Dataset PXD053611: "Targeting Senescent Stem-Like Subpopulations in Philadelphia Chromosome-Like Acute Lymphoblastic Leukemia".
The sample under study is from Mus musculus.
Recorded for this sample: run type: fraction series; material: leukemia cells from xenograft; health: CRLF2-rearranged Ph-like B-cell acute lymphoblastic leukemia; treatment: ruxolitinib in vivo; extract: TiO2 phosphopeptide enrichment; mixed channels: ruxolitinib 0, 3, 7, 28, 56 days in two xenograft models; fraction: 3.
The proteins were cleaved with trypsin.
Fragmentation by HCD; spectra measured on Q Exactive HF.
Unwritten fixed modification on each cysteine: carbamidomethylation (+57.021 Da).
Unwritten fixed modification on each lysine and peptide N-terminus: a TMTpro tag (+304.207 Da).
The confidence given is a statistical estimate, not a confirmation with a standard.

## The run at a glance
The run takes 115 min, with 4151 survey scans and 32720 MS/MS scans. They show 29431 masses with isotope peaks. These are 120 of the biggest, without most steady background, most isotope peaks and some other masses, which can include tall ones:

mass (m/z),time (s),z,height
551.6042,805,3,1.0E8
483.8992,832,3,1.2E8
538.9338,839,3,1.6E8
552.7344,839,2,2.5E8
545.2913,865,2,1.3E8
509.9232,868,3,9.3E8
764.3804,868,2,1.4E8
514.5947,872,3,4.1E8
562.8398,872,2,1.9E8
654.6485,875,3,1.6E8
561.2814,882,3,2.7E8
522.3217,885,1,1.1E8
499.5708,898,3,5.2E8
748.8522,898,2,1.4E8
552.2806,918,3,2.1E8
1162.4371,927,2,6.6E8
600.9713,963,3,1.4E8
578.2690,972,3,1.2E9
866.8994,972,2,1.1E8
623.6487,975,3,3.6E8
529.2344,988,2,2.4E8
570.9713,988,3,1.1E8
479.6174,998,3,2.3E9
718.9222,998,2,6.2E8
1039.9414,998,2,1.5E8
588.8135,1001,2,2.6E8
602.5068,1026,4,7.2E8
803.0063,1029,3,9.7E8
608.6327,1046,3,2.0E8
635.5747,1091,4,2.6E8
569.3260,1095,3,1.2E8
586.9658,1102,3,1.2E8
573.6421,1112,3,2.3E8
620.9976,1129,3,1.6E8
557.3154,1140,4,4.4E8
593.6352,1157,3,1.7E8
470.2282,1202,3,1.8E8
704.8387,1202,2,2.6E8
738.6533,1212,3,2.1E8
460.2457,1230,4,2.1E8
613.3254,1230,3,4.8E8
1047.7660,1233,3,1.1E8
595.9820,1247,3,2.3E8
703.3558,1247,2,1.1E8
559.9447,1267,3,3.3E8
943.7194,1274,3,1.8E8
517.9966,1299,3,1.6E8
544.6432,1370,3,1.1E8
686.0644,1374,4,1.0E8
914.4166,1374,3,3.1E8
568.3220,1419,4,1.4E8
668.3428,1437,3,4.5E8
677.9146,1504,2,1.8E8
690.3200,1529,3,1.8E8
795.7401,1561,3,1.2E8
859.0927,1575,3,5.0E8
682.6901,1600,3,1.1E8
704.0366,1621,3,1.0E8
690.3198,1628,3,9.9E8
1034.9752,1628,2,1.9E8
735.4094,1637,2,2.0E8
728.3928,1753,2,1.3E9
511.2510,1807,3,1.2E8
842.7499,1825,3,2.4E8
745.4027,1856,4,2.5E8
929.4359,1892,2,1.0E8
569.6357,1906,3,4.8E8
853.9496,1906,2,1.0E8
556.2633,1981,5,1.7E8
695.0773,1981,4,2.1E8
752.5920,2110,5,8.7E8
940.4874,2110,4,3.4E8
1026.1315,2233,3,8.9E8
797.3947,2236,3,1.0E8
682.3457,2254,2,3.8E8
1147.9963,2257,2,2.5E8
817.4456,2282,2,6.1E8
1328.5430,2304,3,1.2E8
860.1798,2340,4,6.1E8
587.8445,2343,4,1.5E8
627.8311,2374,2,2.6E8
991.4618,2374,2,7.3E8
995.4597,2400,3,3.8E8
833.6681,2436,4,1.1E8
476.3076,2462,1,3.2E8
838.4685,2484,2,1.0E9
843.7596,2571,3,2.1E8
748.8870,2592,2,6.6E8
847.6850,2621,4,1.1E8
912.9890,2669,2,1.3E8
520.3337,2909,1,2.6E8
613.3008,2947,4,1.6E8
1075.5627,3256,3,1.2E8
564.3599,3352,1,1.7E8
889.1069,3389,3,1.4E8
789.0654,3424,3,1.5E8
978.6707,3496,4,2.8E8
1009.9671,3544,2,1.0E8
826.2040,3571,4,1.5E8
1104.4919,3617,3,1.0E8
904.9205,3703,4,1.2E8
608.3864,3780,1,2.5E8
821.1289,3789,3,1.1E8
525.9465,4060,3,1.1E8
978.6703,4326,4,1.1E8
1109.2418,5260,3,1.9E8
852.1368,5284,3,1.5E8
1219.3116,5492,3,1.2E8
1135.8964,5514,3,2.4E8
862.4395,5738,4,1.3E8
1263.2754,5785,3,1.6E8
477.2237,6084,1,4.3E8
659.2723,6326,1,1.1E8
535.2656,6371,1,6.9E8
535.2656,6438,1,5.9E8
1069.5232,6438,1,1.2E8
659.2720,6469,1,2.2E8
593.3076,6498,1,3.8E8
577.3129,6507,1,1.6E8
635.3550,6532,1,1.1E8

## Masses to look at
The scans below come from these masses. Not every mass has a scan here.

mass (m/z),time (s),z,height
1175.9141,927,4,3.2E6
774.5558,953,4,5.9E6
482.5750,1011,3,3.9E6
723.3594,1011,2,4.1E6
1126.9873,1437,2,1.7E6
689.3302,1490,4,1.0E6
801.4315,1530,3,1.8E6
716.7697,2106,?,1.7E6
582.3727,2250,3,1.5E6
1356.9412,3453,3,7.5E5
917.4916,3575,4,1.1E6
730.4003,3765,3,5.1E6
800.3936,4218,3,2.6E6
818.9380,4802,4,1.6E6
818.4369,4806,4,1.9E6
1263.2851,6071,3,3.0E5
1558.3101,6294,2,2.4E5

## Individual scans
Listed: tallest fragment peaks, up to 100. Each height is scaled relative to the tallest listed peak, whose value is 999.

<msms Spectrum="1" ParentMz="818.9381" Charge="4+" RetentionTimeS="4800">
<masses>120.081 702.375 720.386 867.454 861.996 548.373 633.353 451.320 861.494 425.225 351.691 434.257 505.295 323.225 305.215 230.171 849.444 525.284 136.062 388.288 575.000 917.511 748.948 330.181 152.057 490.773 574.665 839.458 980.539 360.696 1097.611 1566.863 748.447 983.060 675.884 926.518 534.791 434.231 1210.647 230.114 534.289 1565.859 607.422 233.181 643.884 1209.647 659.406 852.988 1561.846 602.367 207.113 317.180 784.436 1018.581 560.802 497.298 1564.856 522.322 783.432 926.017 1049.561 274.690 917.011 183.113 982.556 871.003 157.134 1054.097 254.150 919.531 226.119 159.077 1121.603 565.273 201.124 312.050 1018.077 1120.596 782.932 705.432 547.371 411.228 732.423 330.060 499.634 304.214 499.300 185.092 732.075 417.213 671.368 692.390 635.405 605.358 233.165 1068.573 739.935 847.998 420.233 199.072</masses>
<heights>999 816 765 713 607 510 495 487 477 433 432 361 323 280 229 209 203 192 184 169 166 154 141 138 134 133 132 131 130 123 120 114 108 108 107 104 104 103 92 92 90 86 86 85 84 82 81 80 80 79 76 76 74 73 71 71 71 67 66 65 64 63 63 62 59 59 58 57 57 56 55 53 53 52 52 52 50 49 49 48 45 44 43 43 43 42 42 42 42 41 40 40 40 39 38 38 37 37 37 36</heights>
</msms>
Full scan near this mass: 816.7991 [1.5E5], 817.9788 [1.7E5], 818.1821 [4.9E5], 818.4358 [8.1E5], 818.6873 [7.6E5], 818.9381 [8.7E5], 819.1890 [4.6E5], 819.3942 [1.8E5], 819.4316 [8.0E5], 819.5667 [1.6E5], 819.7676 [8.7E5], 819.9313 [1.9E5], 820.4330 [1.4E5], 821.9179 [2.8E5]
Assignments: 451.320 y1 +K, 607.422 y2 +R, 304.214 y2++, 434.257 b1 +E, 505.295 b2 +A, 633.353 b3 +Q, 720.386 b4 +S, 867.454 b5 +F, 980.539 b6 +I, 1209.647 b9 +SAA, 919.531 y5-H3PO4, 748.447 y8-H3PO4++, 861.494 y10-H3PO4++, 926.017 y11-H3PO4++, 982.556 y12-H3PO4++, 1018.077 y13-H3PO4++, 702.375 b4-H2O, 849.444 b5-H2O, 1049.561 b7-H2O, 1120.596 b8-H2O, 605.358 a3, 692.390 a4, 839.458 a5, 159.077 int SA, 183.113 int IS-H2O, 201.124 int IS, 230.114 int SAA, 120.081 Imm-F, 305.215 whole tag, 748.948 y8-H3PO4++ iso1, 861.996 y10-H3PO4++ iso1, 926.518 y11-H3PO4++ iso1, 983.060 y12-H3PO4++ iso1, 1018.581 y13-H3PO4++ iso1, 1121.603 b8-H2O iso1, 1210.647 b9 iso1
Shortlist:
#1 EAQSFISAAIEPESGKS[Phospho]NERK at M+2 - 60%
#2 EAQSFISAAIEPES[Phospho]GKSNERK at M+2 - 35%
The fragments leave the site open.

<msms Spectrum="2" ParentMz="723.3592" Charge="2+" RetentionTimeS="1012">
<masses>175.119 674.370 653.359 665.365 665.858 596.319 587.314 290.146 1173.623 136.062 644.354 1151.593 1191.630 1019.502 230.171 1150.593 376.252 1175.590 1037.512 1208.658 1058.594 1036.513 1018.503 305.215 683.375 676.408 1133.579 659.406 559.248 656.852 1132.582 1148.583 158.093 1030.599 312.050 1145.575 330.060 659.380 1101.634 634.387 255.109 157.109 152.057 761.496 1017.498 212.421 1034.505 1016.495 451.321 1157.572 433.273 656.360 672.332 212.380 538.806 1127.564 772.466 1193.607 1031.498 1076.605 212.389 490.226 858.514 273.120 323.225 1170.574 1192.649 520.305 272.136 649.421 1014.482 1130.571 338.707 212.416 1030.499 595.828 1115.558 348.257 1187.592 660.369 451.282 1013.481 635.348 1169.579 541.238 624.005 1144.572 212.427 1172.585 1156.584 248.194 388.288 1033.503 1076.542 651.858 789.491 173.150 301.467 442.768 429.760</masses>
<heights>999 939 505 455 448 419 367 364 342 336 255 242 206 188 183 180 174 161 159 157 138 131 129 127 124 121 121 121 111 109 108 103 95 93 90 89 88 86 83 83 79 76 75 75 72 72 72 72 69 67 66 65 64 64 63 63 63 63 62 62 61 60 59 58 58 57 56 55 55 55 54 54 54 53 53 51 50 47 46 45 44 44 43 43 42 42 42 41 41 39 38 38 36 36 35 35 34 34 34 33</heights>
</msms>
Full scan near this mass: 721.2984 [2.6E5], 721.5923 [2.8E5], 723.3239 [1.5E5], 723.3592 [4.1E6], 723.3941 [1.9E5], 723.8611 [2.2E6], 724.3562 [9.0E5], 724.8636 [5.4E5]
Assignments: 175.119 y1 +R, 290.146 y2 +D, 490.226 y4 +AE, 376.252 b1 +A, 433.273 b2 +G, 520.305 b3 +S, 676.408 b4 +R, 789.491 b5 +L, 157.109 y1-H2O, 158.093 y1-NH3, 272.136 y2-H2O, 273.120 y2-NH3, 559.248 y5-H3PO4, 672.332 y6-H3PO4, 659.380 b4-NH3, 772.466 b5-NH3, 858.514 b6-H3PO4, 429.760 b6-H3PO4++, 1058.594 b8-H3PO4, 1173.623 b9-H3PO4, 587.314 b9-H3PO4++, 348.257 a1, 761.496 a5, 674.370 precursor-H3PO4++, 305.215 whole tag
Shortlist:
#1 AGSRLS[Phospho]AEDR - 99%

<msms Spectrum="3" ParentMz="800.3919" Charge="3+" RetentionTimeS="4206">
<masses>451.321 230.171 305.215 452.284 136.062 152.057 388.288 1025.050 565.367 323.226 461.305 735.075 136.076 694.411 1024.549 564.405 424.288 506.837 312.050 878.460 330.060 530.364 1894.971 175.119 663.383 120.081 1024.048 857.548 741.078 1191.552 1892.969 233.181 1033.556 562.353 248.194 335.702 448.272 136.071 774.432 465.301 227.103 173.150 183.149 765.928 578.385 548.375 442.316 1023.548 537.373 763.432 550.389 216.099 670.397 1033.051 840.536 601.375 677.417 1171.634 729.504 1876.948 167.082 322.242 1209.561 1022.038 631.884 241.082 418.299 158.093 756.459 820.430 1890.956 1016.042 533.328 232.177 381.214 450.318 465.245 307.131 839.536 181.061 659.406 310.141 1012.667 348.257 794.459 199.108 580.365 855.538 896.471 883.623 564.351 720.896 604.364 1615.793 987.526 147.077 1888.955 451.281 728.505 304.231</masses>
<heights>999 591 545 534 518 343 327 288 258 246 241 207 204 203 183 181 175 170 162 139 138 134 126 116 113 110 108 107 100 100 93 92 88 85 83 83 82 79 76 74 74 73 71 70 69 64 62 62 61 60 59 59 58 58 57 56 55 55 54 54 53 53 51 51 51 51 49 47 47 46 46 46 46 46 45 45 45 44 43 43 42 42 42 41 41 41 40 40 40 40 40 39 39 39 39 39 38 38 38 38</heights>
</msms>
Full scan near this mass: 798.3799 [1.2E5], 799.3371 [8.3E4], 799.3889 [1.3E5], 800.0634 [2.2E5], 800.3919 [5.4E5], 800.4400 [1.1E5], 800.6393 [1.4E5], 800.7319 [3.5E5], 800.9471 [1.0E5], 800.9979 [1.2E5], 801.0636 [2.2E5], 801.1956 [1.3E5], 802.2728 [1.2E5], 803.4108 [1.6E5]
Assignments: 451.321 y1 +K, 883.623 y2 +K, 442.316 y2++, 1012.667 y3 +E, 506.837 y3++, 564.351 y4++ +D, 452.284 b1 +F, 565.367 b2 +L, 694.411 b3 +E, 663.383 y6-H3PO4++, 720.896 y7-H3PO4++, 763.432 b4-H3PO4, 878.460 b5-H3PO4, 424.288 a1, 537.373 a2, 120.081 Imm-F, 305.215 whole tag
Shortlist:
#1 FLES[Phospho]DS[Phospho]EDEKK - 99%

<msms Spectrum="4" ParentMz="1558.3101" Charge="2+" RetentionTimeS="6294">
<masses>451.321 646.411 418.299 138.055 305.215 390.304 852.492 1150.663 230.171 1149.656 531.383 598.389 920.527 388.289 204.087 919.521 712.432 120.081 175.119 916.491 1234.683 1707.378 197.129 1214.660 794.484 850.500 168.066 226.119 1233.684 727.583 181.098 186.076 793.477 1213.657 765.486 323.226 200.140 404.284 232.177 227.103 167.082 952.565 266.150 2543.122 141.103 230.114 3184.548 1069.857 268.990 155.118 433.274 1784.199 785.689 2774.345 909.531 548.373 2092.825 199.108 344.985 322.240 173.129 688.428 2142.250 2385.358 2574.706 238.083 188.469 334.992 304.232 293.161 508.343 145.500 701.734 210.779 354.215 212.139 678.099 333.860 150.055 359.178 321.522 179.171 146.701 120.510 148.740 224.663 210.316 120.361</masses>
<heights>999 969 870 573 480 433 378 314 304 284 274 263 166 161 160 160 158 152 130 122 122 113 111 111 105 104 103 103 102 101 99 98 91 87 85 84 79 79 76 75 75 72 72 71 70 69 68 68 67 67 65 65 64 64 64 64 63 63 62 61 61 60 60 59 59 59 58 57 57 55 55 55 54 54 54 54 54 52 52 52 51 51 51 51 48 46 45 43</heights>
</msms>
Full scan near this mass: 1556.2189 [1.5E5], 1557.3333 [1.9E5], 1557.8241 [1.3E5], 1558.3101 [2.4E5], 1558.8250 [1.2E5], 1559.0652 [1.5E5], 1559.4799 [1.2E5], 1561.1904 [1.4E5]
Assignments: 451.321 y1 +K, 598.389 y2 +F, 712.432 y3 +N, 916.491 y5 +GM[Oxidation], 1213.657 y8 +PTV, 418.299 b1 +L, 531.383 b2 +L, 646.411 b3 +D, 793.477 b4 +F, 850.500 b5 +G, 852.492 y5-CH4SO, 1149.656 y8-CH4SO, 919.521 b6-H3PO4, 390.304 a1, 765.486 a4, 120.081 Imm-F, 305.215 whole tag, 794.484 b4 iso1, 920.527 b6-H3PO4 iso1, 1150.663 y8-CH4SO iso1, 1214.660 y8 iso1
Shortlist:
#1 LLDFGS[Phospho]LSN[Deamidated]LQVTQPTVGM[Oxidation]NFK at M+1 - 35%
#2 LLDFGS[Phospho]LSNLQ[Deamidated]VTQPTVGM[Oxidation]NFK at M+1 - 25%
#3 LLDFGS[Phospho]LSNLQVTQ[Deamidated]PTVGM[Oxidation]NFK at M+1 - 20%
#4 LLDFGS[Phospho]LSNLQVTQPTVGM[Oxidation]NFK at M+2 - 5%
#5 something else - 15%
The extra dalton could be deamidation or an isotope peak.

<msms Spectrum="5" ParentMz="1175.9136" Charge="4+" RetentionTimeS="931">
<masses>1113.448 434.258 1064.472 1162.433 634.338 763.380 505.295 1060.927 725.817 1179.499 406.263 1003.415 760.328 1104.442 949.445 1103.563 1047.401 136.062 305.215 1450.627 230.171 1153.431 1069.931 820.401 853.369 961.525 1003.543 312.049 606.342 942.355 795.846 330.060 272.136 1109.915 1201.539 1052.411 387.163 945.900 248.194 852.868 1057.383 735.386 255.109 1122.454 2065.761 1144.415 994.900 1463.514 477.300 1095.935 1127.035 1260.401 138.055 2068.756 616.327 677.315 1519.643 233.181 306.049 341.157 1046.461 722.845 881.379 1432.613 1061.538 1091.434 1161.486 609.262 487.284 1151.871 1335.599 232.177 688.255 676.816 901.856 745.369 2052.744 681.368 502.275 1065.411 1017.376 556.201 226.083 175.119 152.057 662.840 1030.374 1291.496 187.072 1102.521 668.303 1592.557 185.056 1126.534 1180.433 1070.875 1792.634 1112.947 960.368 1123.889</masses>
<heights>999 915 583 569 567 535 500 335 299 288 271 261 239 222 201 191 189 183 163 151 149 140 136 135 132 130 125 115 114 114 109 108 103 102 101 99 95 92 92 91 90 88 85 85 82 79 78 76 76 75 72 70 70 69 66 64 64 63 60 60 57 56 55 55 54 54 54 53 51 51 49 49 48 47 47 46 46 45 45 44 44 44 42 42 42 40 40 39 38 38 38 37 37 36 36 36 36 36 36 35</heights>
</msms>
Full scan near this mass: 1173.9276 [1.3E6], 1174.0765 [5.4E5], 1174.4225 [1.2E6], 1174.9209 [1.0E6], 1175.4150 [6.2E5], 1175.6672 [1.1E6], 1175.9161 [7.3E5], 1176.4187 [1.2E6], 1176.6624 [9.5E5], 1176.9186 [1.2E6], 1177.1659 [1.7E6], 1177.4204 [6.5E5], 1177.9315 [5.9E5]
Assignments: -
Shortlist: unassigned

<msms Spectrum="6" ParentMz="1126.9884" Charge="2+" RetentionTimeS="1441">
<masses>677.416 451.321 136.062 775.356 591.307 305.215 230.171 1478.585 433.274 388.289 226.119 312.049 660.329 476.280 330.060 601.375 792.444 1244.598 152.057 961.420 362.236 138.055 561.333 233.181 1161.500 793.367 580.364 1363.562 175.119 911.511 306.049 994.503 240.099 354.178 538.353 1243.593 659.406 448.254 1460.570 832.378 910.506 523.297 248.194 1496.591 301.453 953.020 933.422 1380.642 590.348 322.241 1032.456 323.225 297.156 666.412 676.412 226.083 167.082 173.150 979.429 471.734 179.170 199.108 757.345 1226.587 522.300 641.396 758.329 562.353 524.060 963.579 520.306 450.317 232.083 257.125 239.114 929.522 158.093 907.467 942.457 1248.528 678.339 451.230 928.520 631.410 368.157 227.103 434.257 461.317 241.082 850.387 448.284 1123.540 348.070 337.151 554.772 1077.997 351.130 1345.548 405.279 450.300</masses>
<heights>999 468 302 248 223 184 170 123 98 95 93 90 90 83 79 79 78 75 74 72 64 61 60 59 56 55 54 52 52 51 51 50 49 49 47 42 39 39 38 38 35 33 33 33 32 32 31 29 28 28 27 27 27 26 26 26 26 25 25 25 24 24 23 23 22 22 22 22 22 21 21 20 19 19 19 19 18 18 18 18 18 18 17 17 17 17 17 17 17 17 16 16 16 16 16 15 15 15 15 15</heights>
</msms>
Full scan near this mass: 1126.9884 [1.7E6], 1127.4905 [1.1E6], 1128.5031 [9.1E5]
Assignments: 451.321 y1 +K, 580.364 y2 +E, 677.416 y3 +P, 792.444 y4 +D, 907.467 y5 +D, 994.503 y6 +S, 1123.540 y7 +E, 1380.642 y10 +GEA, 362.236 b1 +G, 476.280 b2 +N, 591.307 b3 +D, 562.353 y2-H2O, 659.406 y3-H2O, 660.329 b4-H3PO4, 775.356 b5-H3PO4, 832.378 b6-H3PO4, 961.420 b7-H3PO4, 1032.456 b8-H3PO4, 1161.500 b9-H3PO4, 1248.528 b10-H3PO4, 1363.562 b11-H3PO4, 1478.585 b12-H3PO4, 448.284 a2, 1077.997 precursor-H3PO4++, 199.108 int PE-CO, 227.103 int PE, 305.215 whole tag
Shortlist:
#1 GNDS[Phospho]DGEAESDDPEK - 98%

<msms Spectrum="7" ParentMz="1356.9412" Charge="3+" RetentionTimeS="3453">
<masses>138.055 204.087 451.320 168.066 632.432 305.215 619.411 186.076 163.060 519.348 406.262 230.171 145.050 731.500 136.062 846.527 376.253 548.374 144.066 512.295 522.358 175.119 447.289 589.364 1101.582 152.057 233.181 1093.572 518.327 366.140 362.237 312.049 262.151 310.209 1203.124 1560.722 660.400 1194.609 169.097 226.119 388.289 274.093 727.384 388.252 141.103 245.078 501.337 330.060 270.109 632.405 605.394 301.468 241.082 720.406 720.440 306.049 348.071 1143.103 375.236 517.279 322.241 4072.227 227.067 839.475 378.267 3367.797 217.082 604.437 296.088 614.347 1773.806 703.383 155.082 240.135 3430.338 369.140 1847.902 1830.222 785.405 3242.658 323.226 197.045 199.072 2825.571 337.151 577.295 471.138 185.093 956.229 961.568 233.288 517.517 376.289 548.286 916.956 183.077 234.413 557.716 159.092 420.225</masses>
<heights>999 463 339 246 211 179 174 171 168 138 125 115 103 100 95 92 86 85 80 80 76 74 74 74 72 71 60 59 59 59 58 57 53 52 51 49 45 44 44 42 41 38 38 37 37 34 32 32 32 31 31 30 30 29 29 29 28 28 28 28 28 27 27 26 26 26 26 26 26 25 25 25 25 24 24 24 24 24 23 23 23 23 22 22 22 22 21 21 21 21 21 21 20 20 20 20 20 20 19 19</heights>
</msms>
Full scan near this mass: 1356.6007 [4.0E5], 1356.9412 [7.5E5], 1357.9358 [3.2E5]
Assignments: 175.119 y1 +R, 262.151 y2 +S, 375.236 y3 +I, 512.295 y4 +H, 727.384 y6 +NT, 406.262 b1 +T, 519.348 b2 +I, 632.432 b3 +L, 731.500 b4 +V, 846.527 b5 +D, 501.337 b2-H2O, 378.267 a1, 604.437 a3, 138.055 HexNAc fragment oxonium, 144.066 HexNAc fragment oxonium, 168.066 HexNAc-2H2O oxonium, 186.076 HexNAc-H2O oxonium, 204.087 HexNAc oxonium, 366.140 HexHexNAc oxonium, 1101.582 Y0++, 1203.124 Y1++, 159.092 Imm-W, 305.215 whole tag
Shortlist:
#1 TILVDNNTWNNTHISR with an N-glycan of about 1865 Da, composition not settled, taking the precursor as the M+2 isotope peak - 90%

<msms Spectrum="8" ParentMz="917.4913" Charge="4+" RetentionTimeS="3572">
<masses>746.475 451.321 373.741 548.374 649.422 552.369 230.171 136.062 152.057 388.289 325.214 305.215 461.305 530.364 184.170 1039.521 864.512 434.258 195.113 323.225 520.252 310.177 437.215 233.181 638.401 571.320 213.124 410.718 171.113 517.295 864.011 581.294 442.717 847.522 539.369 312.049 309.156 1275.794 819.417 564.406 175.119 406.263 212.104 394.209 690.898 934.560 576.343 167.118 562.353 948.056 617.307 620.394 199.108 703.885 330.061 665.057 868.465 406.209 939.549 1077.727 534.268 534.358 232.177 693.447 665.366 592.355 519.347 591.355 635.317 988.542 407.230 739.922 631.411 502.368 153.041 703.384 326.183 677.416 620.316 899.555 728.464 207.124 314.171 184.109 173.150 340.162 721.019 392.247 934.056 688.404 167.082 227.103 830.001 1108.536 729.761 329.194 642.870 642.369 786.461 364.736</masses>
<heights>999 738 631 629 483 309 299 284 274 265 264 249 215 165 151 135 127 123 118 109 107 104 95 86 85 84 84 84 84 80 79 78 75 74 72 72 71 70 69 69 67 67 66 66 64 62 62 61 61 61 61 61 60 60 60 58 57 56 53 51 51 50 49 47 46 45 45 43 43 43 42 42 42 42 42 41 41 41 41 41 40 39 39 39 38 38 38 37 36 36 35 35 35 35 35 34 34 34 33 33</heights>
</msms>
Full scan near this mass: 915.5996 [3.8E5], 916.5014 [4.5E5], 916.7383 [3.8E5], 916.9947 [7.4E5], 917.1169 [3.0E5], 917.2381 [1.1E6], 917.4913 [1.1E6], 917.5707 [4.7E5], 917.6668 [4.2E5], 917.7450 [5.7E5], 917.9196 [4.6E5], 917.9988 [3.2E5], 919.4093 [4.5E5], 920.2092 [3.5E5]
Assignments: 451.321 y1 +K, 552.369 y2 +T, 649.422 y3 +P, 325.214 y3++, 746.475 y4 +P, 373.741 y4++, 847.522 y5 +T, 642.369 y9++, 690.898 y10++ +P, 406.263 b1 +T, 519.347 b2 +L, 620.394 b3 +T, 677.416 b4 +G, 534.358 y2-H2O, 631.411 y3-H2O, 728.464 y4-H2O, 364.736 y4-H2O++, 1275.794 b7-H3PO4, 638.401 b7-H3PO4++, 309.156 int PPN, 340.162 int PNQ, 406.209 int PPPN, 437.215 int PPNQ, 534.268 int PPPNQ, 635.317 int PPPNQT, 305.215 whole tag, 642.870 y9++ iso1
Shortlist:
#1 TLTGPKS[Phospho]PRES[Phospho]PAPPPPPNQTPPTK at M+2 - 98%

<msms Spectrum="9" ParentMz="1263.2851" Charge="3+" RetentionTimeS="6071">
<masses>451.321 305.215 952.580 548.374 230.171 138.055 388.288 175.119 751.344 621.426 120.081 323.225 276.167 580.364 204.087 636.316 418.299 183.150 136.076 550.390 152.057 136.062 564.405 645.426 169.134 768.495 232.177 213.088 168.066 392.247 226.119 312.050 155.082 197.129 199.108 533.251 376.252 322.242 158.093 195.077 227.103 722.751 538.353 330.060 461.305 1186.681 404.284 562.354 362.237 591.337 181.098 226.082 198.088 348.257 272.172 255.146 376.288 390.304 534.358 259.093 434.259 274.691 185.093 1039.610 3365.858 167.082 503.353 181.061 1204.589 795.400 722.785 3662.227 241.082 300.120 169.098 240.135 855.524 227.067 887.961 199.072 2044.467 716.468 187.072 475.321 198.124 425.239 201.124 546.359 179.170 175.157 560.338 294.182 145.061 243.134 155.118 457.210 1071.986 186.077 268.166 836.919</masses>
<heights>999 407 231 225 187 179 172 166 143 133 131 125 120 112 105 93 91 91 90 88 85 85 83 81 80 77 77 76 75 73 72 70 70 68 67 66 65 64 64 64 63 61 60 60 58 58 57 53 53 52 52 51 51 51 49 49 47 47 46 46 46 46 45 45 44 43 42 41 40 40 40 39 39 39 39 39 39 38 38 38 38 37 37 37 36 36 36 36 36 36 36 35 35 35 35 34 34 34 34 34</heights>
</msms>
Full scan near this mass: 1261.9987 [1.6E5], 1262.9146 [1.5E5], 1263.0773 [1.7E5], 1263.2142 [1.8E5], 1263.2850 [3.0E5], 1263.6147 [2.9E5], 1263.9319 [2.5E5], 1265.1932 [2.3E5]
Assignments: 451.321 y1 +K, 564.405 y2 +L, 621.426 y3 +G, 768.495 y4 +F, 855.524 y5 +S, 952.580 y6 +P, 392.247 b1 +S, 636.316 b3 +ED, 751.344 b4 +D, 836.919 b10-H3PO4++, 120.081 Imm-F, 305.215 whole tag
Shortlist:
#1 SEDDS[Phospho]AKFDSNEEDTASVFAPSFGLK at M+2 - 50%
#2 SEDDSAKFDS[Phospho]NEEDTASVFAPSFGLK at M+2 - 35%
#3 something else - 15%
The fragments leave the site open.

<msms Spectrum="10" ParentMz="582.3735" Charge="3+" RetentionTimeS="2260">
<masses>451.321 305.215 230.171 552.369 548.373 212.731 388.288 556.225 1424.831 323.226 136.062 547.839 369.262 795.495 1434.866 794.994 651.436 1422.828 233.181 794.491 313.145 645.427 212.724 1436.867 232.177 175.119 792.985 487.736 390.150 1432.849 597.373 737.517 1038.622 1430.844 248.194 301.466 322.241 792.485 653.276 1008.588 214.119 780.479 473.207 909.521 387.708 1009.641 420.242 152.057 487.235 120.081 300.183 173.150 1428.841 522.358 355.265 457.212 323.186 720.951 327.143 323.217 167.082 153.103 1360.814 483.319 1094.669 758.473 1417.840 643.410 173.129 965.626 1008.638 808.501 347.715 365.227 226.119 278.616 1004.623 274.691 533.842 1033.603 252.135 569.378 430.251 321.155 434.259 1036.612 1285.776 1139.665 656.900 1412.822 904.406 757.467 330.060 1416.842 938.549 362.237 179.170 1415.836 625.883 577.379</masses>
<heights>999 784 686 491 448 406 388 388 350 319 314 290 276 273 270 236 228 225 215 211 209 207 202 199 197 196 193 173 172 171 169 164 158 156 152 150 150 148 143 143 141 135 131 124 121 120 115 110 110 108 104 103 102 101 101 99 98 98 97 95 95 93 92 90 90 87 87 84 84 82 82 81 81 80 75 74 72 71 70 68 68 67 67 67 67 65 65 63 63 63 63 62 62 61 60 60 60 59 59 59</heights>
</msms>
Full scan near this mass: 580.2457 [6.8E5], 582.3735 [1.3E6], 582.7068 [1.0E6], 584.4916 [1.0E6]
Assignments: 451.321 y1 +K, 552.369 y2 +T, 651.436 y3 +V, 780.479 y4 +E, 1008.588 y6 +DI, 737.517 b1 +K, 369.262 b1++, 965.626 b3 +DI, 483.319 b3++, 1094.669 b4 +E, 547.839 b4++, 597.373 b5++ +V, 305.215 whole tag
Shortlist:
#1 KDIEVTK - 90%

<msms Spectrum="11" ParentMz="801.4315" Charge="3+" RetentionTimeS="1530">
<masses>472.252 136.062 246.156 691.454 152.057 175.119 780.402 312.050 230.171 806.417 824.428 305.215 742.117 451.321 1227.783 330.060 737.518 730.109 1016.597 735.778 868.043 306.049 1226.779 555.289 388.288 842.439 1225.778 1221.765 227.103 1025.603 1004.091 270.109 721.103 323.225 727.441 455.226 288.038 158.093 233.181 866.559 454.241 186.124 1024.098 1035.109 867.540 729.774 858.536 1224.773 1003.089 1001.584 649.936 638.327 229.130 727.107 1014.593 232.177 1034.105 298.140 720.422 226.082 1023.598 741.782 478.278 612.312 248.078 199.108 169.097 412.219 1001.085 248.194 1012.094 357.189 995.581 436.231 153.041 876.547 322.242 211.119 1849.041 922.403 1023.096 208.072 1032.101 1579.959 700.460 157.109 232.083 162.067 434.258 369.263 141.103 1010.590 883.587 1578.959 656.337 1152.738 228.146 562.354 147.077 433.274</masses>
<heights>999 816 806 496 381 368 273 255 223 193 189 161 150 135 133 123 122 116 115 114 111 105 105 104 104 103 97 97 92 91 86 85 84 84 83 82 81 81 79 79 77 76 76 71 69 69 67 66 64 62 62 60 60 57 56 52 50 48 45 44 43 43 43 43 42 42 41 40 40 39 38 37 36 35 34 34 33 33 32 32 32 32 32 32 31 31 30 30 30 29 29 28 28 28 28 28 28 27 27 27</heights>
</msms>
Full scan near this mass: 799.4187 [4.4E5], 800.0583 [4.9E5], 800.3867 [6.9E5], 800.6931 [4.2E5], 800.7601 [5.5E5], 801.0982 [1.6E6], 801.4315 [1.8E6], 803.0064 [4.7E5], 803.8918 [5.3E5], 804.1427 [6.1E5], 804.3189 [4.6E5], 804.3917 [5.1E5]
Assignments: 175.119 y1 +R, 246.156 y2 +A, 472.252 y4 +PE, 922.403 y8, 737.518 b1 +K, 369.263 b1++, 866.559 b2 +E, 649.936 b3++ +K, 157.109 y1-H2O, 158.093 y1-NH3, 228.146 y2-H2O, 229.130 y2-NH3, 357.189 y3-H2O, 454.241 y4-H2O, 455.226 y4-NH3, 555.289 y5-H3PO4, 656.337 y6-H3PO4, 824.428 y8-H3PO4, 691.454 b4-H3PO4++, 298.140 int PEA, 305.215 whole tag
Shortlist:
#1 KEKT[Phospho]PATT[Phospho]PEAR at M+1 - 90%

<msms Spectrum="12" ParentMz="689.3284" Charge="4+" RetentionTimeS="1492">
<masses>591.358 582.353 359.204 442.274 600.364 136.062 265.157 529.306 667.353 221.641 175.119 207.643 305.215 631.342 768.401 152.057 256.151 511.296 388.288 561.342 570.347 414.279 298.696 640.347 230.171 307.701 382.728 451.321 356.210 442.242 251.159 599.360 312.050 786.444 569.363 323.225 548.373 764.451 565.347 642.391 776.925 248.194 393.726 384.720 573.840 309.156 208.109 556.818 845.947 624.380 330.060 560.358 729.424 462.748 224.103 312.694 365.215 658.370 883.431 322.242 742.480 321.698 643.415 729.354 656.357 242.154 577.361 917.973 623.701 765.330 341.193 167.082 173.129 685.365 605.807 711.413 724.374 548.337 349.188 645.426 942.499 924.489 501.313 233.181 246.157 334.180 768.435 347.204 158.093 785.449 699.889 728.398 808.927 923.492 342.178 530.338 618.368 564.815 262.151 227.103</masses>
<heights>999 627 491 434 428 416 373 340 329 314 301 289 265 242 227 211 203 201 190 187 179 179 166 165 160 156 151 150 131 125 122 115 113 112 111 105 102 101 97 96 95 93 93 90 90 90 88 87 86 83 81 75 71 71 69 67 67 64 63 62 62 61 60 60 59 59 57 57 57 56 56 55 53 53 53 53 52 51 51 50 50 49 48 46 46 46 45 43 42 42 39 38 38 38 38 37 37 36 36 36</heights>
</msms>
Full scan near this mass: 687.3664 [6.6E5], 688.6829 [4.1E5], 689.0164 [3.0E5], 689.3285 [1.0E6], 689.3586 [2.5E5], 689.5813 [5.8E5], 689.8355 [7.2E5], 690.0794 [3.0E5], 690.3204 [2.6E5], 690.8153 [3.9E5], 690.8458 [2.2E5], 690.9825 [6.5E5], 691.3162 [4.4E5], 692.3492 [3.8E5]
Assignments: 175.119 y1 +R, 262.151 y2 +S, 359.204 y3 +P, 765.330 y6 +PQT[Phospho], 442.274 b1 +H, 221.641 b1++, 529.306 b2 +S, 265.157 b2++, 642.391 b3 +L, 321.698 b3++, 729.424 b4 +S, 365.215 b4++, 786.444 b5 +G, 393.726 b5++, 158.093 y1-NH3, 341.193 y3-H2O, 342.178 y3-NH3, 442.242 y4-H3PO4, 667.353 y6-H3PO4, 334.180 y6-H3PO4++, 768.401 y7-H3PO4, 883.431 y8-H3PO4, 658.370 y9-H3PO4++, 808.927 y12-H3PO4++, 511.296 b2-H2O, 256.151 b2-H2O++, 624.380 b3-H2O, 312.694 b3-H2O++, 711.413 b4-H2O, 356.210 b4-H2O++, 768.435 b5-H2O, 384.720 b5-H2O++, 942.499 b7-H3PO4, 414.279 a1, 501.313 a2, 305.215 whole tag
Shortlist:
#1 HSLSGSS[Phospho]PGM[Oxidation]KDTPQT[Phospho]PSR - 75%
#2 HSLSGS[Phospho]SPGM[Oxidation]KDTPQT[Phospho]PSR - 20%
The fragments leave the site open.

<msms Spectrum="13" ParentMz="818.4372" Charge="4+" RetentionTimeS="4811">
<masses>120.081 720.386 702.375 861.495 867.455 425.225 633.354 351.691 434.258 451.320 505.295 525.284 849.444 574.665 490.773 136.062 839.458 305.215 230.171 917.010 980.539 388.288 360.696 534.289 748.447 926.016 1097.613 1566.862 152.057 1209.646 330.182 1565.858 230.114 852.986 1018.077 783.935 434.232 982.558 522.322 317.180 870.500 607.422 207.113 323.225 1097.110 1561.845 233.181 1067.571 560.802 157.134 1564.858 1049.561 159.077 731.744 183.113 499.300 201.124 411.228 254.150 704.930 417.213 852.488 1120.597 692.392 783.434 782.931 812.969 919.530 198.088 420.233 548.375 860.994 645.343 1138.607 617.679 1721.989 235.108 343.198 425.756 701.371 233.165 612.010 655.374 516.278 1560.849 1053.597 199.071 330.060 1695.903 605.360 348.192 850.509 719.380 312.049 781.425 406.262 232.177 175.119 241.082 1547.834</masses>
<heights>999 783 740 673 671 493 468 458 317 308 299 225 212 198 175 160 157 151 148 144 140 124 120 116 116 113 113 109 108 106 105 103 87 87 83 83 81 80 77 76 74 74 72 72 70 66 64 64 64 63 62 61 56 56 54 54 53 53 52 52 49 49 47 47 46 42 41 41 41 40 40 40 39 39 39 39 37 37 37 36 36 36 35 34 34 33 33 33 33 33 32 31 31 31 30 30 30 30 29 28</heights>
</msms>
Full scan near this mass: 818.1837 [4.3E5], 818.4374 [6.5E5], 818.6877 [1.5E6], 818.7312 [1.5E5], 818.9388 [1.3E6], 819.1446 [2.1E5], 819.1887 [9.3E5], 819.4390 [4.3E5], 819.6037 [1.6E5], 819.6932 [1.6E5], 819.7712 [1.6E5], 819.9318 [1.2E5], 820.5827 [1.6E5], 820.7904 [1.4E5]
Assignments: 451.320 y1 +K, 607.422 y2 +R, 850.509 y4 +NE, 425.756 y4++, 434.258 b1 +E, 505.295 b2 +A, 633.354 b3 +Q, 720.386 b4 +S, 867.455 b5 +F, 980.539 b6 +I, 1067.571 b7 +S, 1138.607 b8 +A, 1209.646 b9 +A, 919.530 y5-H3PO4, 704.930 y7-H3PO4++, 748.447 y8-H3PO4++, 812.969 y9-H3PO4++, 1721.989 y10-H3PO4, 861.495 y10-H3PO4++, 926.016 y11-H3PO4++, 982.558 y12-H3PO4++, 1018.077 y13-H3PO4++, 1053.597 y14-H3PO4++, 1097.110 y15-H3PO4++, 702.375 b4-H2O, 849.444 b5-H2O, 1049.561 b7-H2O, 1120.597 b8-H2O, 406.262 a1, 605.360 a3, 692.392 a4, 839.458 a5, 159.077 int SA, 183.113 int IS-H2O, 201.124 int IS, 207.113 int SF-CO, 230.114 int SAA, 235.108 int SF, 330.182 int SFI-H2O, 343.198 int ISAA, 348.192 int SFI, 120.081 Imm-F, 305.215 whole tag, 1097.613 y15-H3PO4++ iso1
Shortlist:
#1 EAQSFISAAIEPESGKS[Phospho]NERK - 95%

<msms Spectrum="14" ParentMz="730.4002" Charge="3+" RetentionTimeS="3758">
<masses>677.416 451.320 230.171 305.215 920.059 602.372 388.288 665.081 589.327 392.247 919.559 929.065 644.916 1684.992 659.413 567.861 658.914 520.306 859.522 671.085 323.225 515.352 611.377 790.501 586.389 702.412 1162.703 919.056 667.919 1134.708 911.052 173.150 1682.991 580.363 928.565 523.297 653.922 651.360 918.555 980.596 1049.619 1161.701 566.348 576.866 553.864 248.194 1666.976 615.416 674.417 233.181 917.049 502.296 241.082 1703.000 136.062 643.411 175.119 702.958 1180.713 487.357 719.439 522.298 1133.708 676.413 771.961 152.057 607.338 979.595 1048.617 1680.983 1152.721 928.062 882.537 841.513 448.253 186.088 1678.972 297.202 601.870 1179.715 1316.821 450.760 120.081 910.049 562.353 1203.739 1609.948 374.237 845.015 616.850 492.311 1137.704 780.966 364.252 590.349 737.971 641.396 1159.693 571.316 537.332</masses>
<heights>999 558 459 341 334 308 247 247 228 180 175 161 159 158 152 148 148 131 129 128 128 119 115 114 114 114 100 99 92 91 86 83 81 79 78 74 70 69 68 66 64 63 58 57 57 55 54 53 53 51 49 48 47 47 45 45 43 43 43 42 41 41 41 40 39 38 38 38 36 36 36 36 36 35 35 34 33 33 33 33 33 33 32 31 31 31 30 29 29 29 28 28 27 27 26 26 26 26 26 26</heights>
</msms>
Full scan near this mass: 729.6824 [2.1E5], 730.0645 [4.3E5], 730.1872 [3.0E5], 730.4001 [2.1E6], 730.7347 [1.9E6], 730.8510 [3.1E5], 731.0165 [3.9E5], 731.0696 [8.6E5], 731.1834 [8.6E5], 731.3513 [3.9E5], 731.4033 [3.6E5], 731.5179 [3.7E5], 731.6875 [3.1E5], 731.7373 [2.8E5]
Assignments: 451.320 y1 +K, 580.363 y2 +E, 677.416 y3 +P, 790.501 y4 +I, 392.247 b1 +S, 520.306 b2 +Q, 616.850 b5++ +S[Phospho]LK, 562.353 y2-H2O, 859.522 y5-H3PO4, 702.958 y7-H3PO4++, 502.296 b2-H2O, 589.327 b3-H3PO4, 702.412 b4-H3PO4, 1134.708 b5-H3PO4, 567.861 b5-H3PO4++, 651.360 b6-H3PO4++, 364.252 a1, 492.311 a2, 305.215 whole tag
Shortlist:
#1 SQS[Phospho]LKS[Phospho]IPEK - 99%

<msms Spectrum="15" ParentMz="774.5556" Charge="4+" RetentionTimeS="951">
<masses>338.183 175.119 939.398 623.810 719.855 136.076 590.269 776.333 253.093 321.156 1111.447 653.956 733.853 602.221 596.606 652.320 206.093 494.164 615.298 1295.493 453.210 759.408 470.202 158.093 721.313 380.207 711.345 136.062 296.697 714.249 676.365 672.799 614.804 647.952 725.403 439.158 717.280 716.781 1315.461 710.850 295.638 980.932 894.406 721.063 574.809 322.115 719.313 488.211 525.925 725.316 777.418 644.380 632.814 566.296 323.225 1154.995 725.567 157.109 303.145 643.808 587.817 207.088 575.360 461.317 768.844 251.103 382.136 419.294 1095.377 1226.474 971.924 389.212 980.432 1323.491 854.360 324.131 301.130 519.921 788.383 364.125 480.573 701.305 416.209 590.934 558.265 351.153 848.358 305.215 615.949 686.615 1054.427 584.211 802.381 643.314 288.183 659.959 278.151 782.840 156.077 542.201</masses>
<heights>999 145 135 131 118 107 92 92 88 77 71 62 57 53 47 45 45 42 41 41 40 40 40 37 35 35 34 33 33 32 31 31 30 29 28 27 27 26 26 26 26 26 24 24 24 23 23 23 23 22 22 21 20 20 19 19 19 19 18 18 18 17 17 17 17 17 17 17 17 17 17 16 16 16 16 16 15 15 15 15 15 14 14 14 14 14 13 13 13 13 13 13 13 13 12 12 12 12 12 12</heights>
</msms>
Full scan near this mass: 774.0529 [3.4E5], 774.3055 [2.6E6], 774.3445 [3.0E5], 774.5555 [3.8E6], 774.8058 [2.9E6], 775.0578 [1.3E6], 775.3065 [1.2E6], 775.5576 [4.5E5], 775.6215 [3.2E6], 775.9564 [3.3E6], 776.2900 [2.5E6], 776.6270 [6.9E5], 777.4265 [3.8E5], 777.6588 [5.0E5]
Assignments: 175.119 y1 +R, 338.183 y2 +Y, 453.210 y3 +D, 590.269 y4 +H, 295.638 y4++, 719.313 y5 +E, 776.333 y6 +G, 939.398 y7 +Y, 470.202 y7++, 1054.427 y8 +D, 1111.447 y9 +G, 1226.474 y10 +D, 584.211 y14+++, 461.317 b1 +R, 575.360 b2 +N, 288.183 b2++, 672.799 b8++, 701.305 b9++ +G, 782.840 b10++ +Y, 157.109 y1-H2O, 158.093 y1-NH3, 321.156 y2-NH3, 351.153 y5-H2O++, 1295.493 y11-H3PO4, 716.781 y12-H3PO4++, 644.380 b3-H3PO4, 759.408 b4-H3PO4, 380.207 b4-H3PO4++, 566.296 b7-H3PO4++, 623.810 b8-H3PO4++, 652.320 b9-H3PO4++, 733.853 b10-H3PO4++, 802.381 b11-H3PO4++, 253.093 int HD, 301.130 int YH, 324.131 int GEH, 364.125 int EHD-H2O, 382.136 int EHD, 439.158 int GEHD, 488.211 int DRSE, 136.076 Imm-Y, 305.215 whole tag, 717.280 y12-H3PO4++ iso1
Shortlist:
#1 RNS[Phospho]DRSEDGYHS[Phospho]DGDYGEHDYR at M+1 - 50%
#2 RNSDRS[Phospho]EDGYHS[Phospho]DGDYGEHDYR at M+1 - 50%
The fragments leave the site open.

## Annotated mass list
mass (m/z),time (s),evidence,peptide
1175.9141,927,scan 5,unlabelled
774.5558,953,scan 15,RNS[Phospho]DRSEDGYHS[Phospho]DGDYGEHDYR at M+1 (site uncertain)
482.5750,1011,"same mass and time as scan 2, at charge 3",AGSRLS[Phospho]AEDR
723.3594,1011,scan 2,AGSRLS[Phospho]AEDR
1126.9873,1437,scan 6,GNDS[Phospho]DGEAESDDPEK
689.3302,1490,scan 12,HSLSGSS[Phospho]PGM[Oxidation]KDTPQT[Phospho]PSR (site uncertain)
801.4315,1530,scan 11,KEKT[Phospho]PATT[Phospho]PEAR at M+1
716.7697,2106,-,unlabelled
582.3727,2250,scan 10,KDIEVTK
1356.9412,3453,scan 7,"TILVDNNTWNNTHISR with an N-glycan of about 1865 Da, composition not settled, taking the precursor as the M+2 isotope peak"
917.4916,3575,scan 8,TLTGPKS[Phospho]PRES[Phospho]PAPPPPPNQTPPTK at M+2
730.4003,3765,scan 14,SQS[Phospho]LKS[Phospho]IPEK
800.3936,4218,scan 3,FLES[Phospho]DS[Phospho]EDEKK
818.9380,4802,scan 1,EAQSFISAAIEPESGKS[Phospho]NERK at M+2 (site uncertain)
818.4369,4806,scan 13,EAQSFISAAIEPESGKS[Phospho]NERK
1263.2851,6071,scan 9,SEDDS[Phospho]AKFDSNEEDTASVFAPSFGLK at M+2 (site uncertain)
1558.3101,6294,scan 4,LLDFGS[Phospho]LSN[Deamidated]LQVTQPTVGM[Oxidation]NFK at M+1 (uncertain)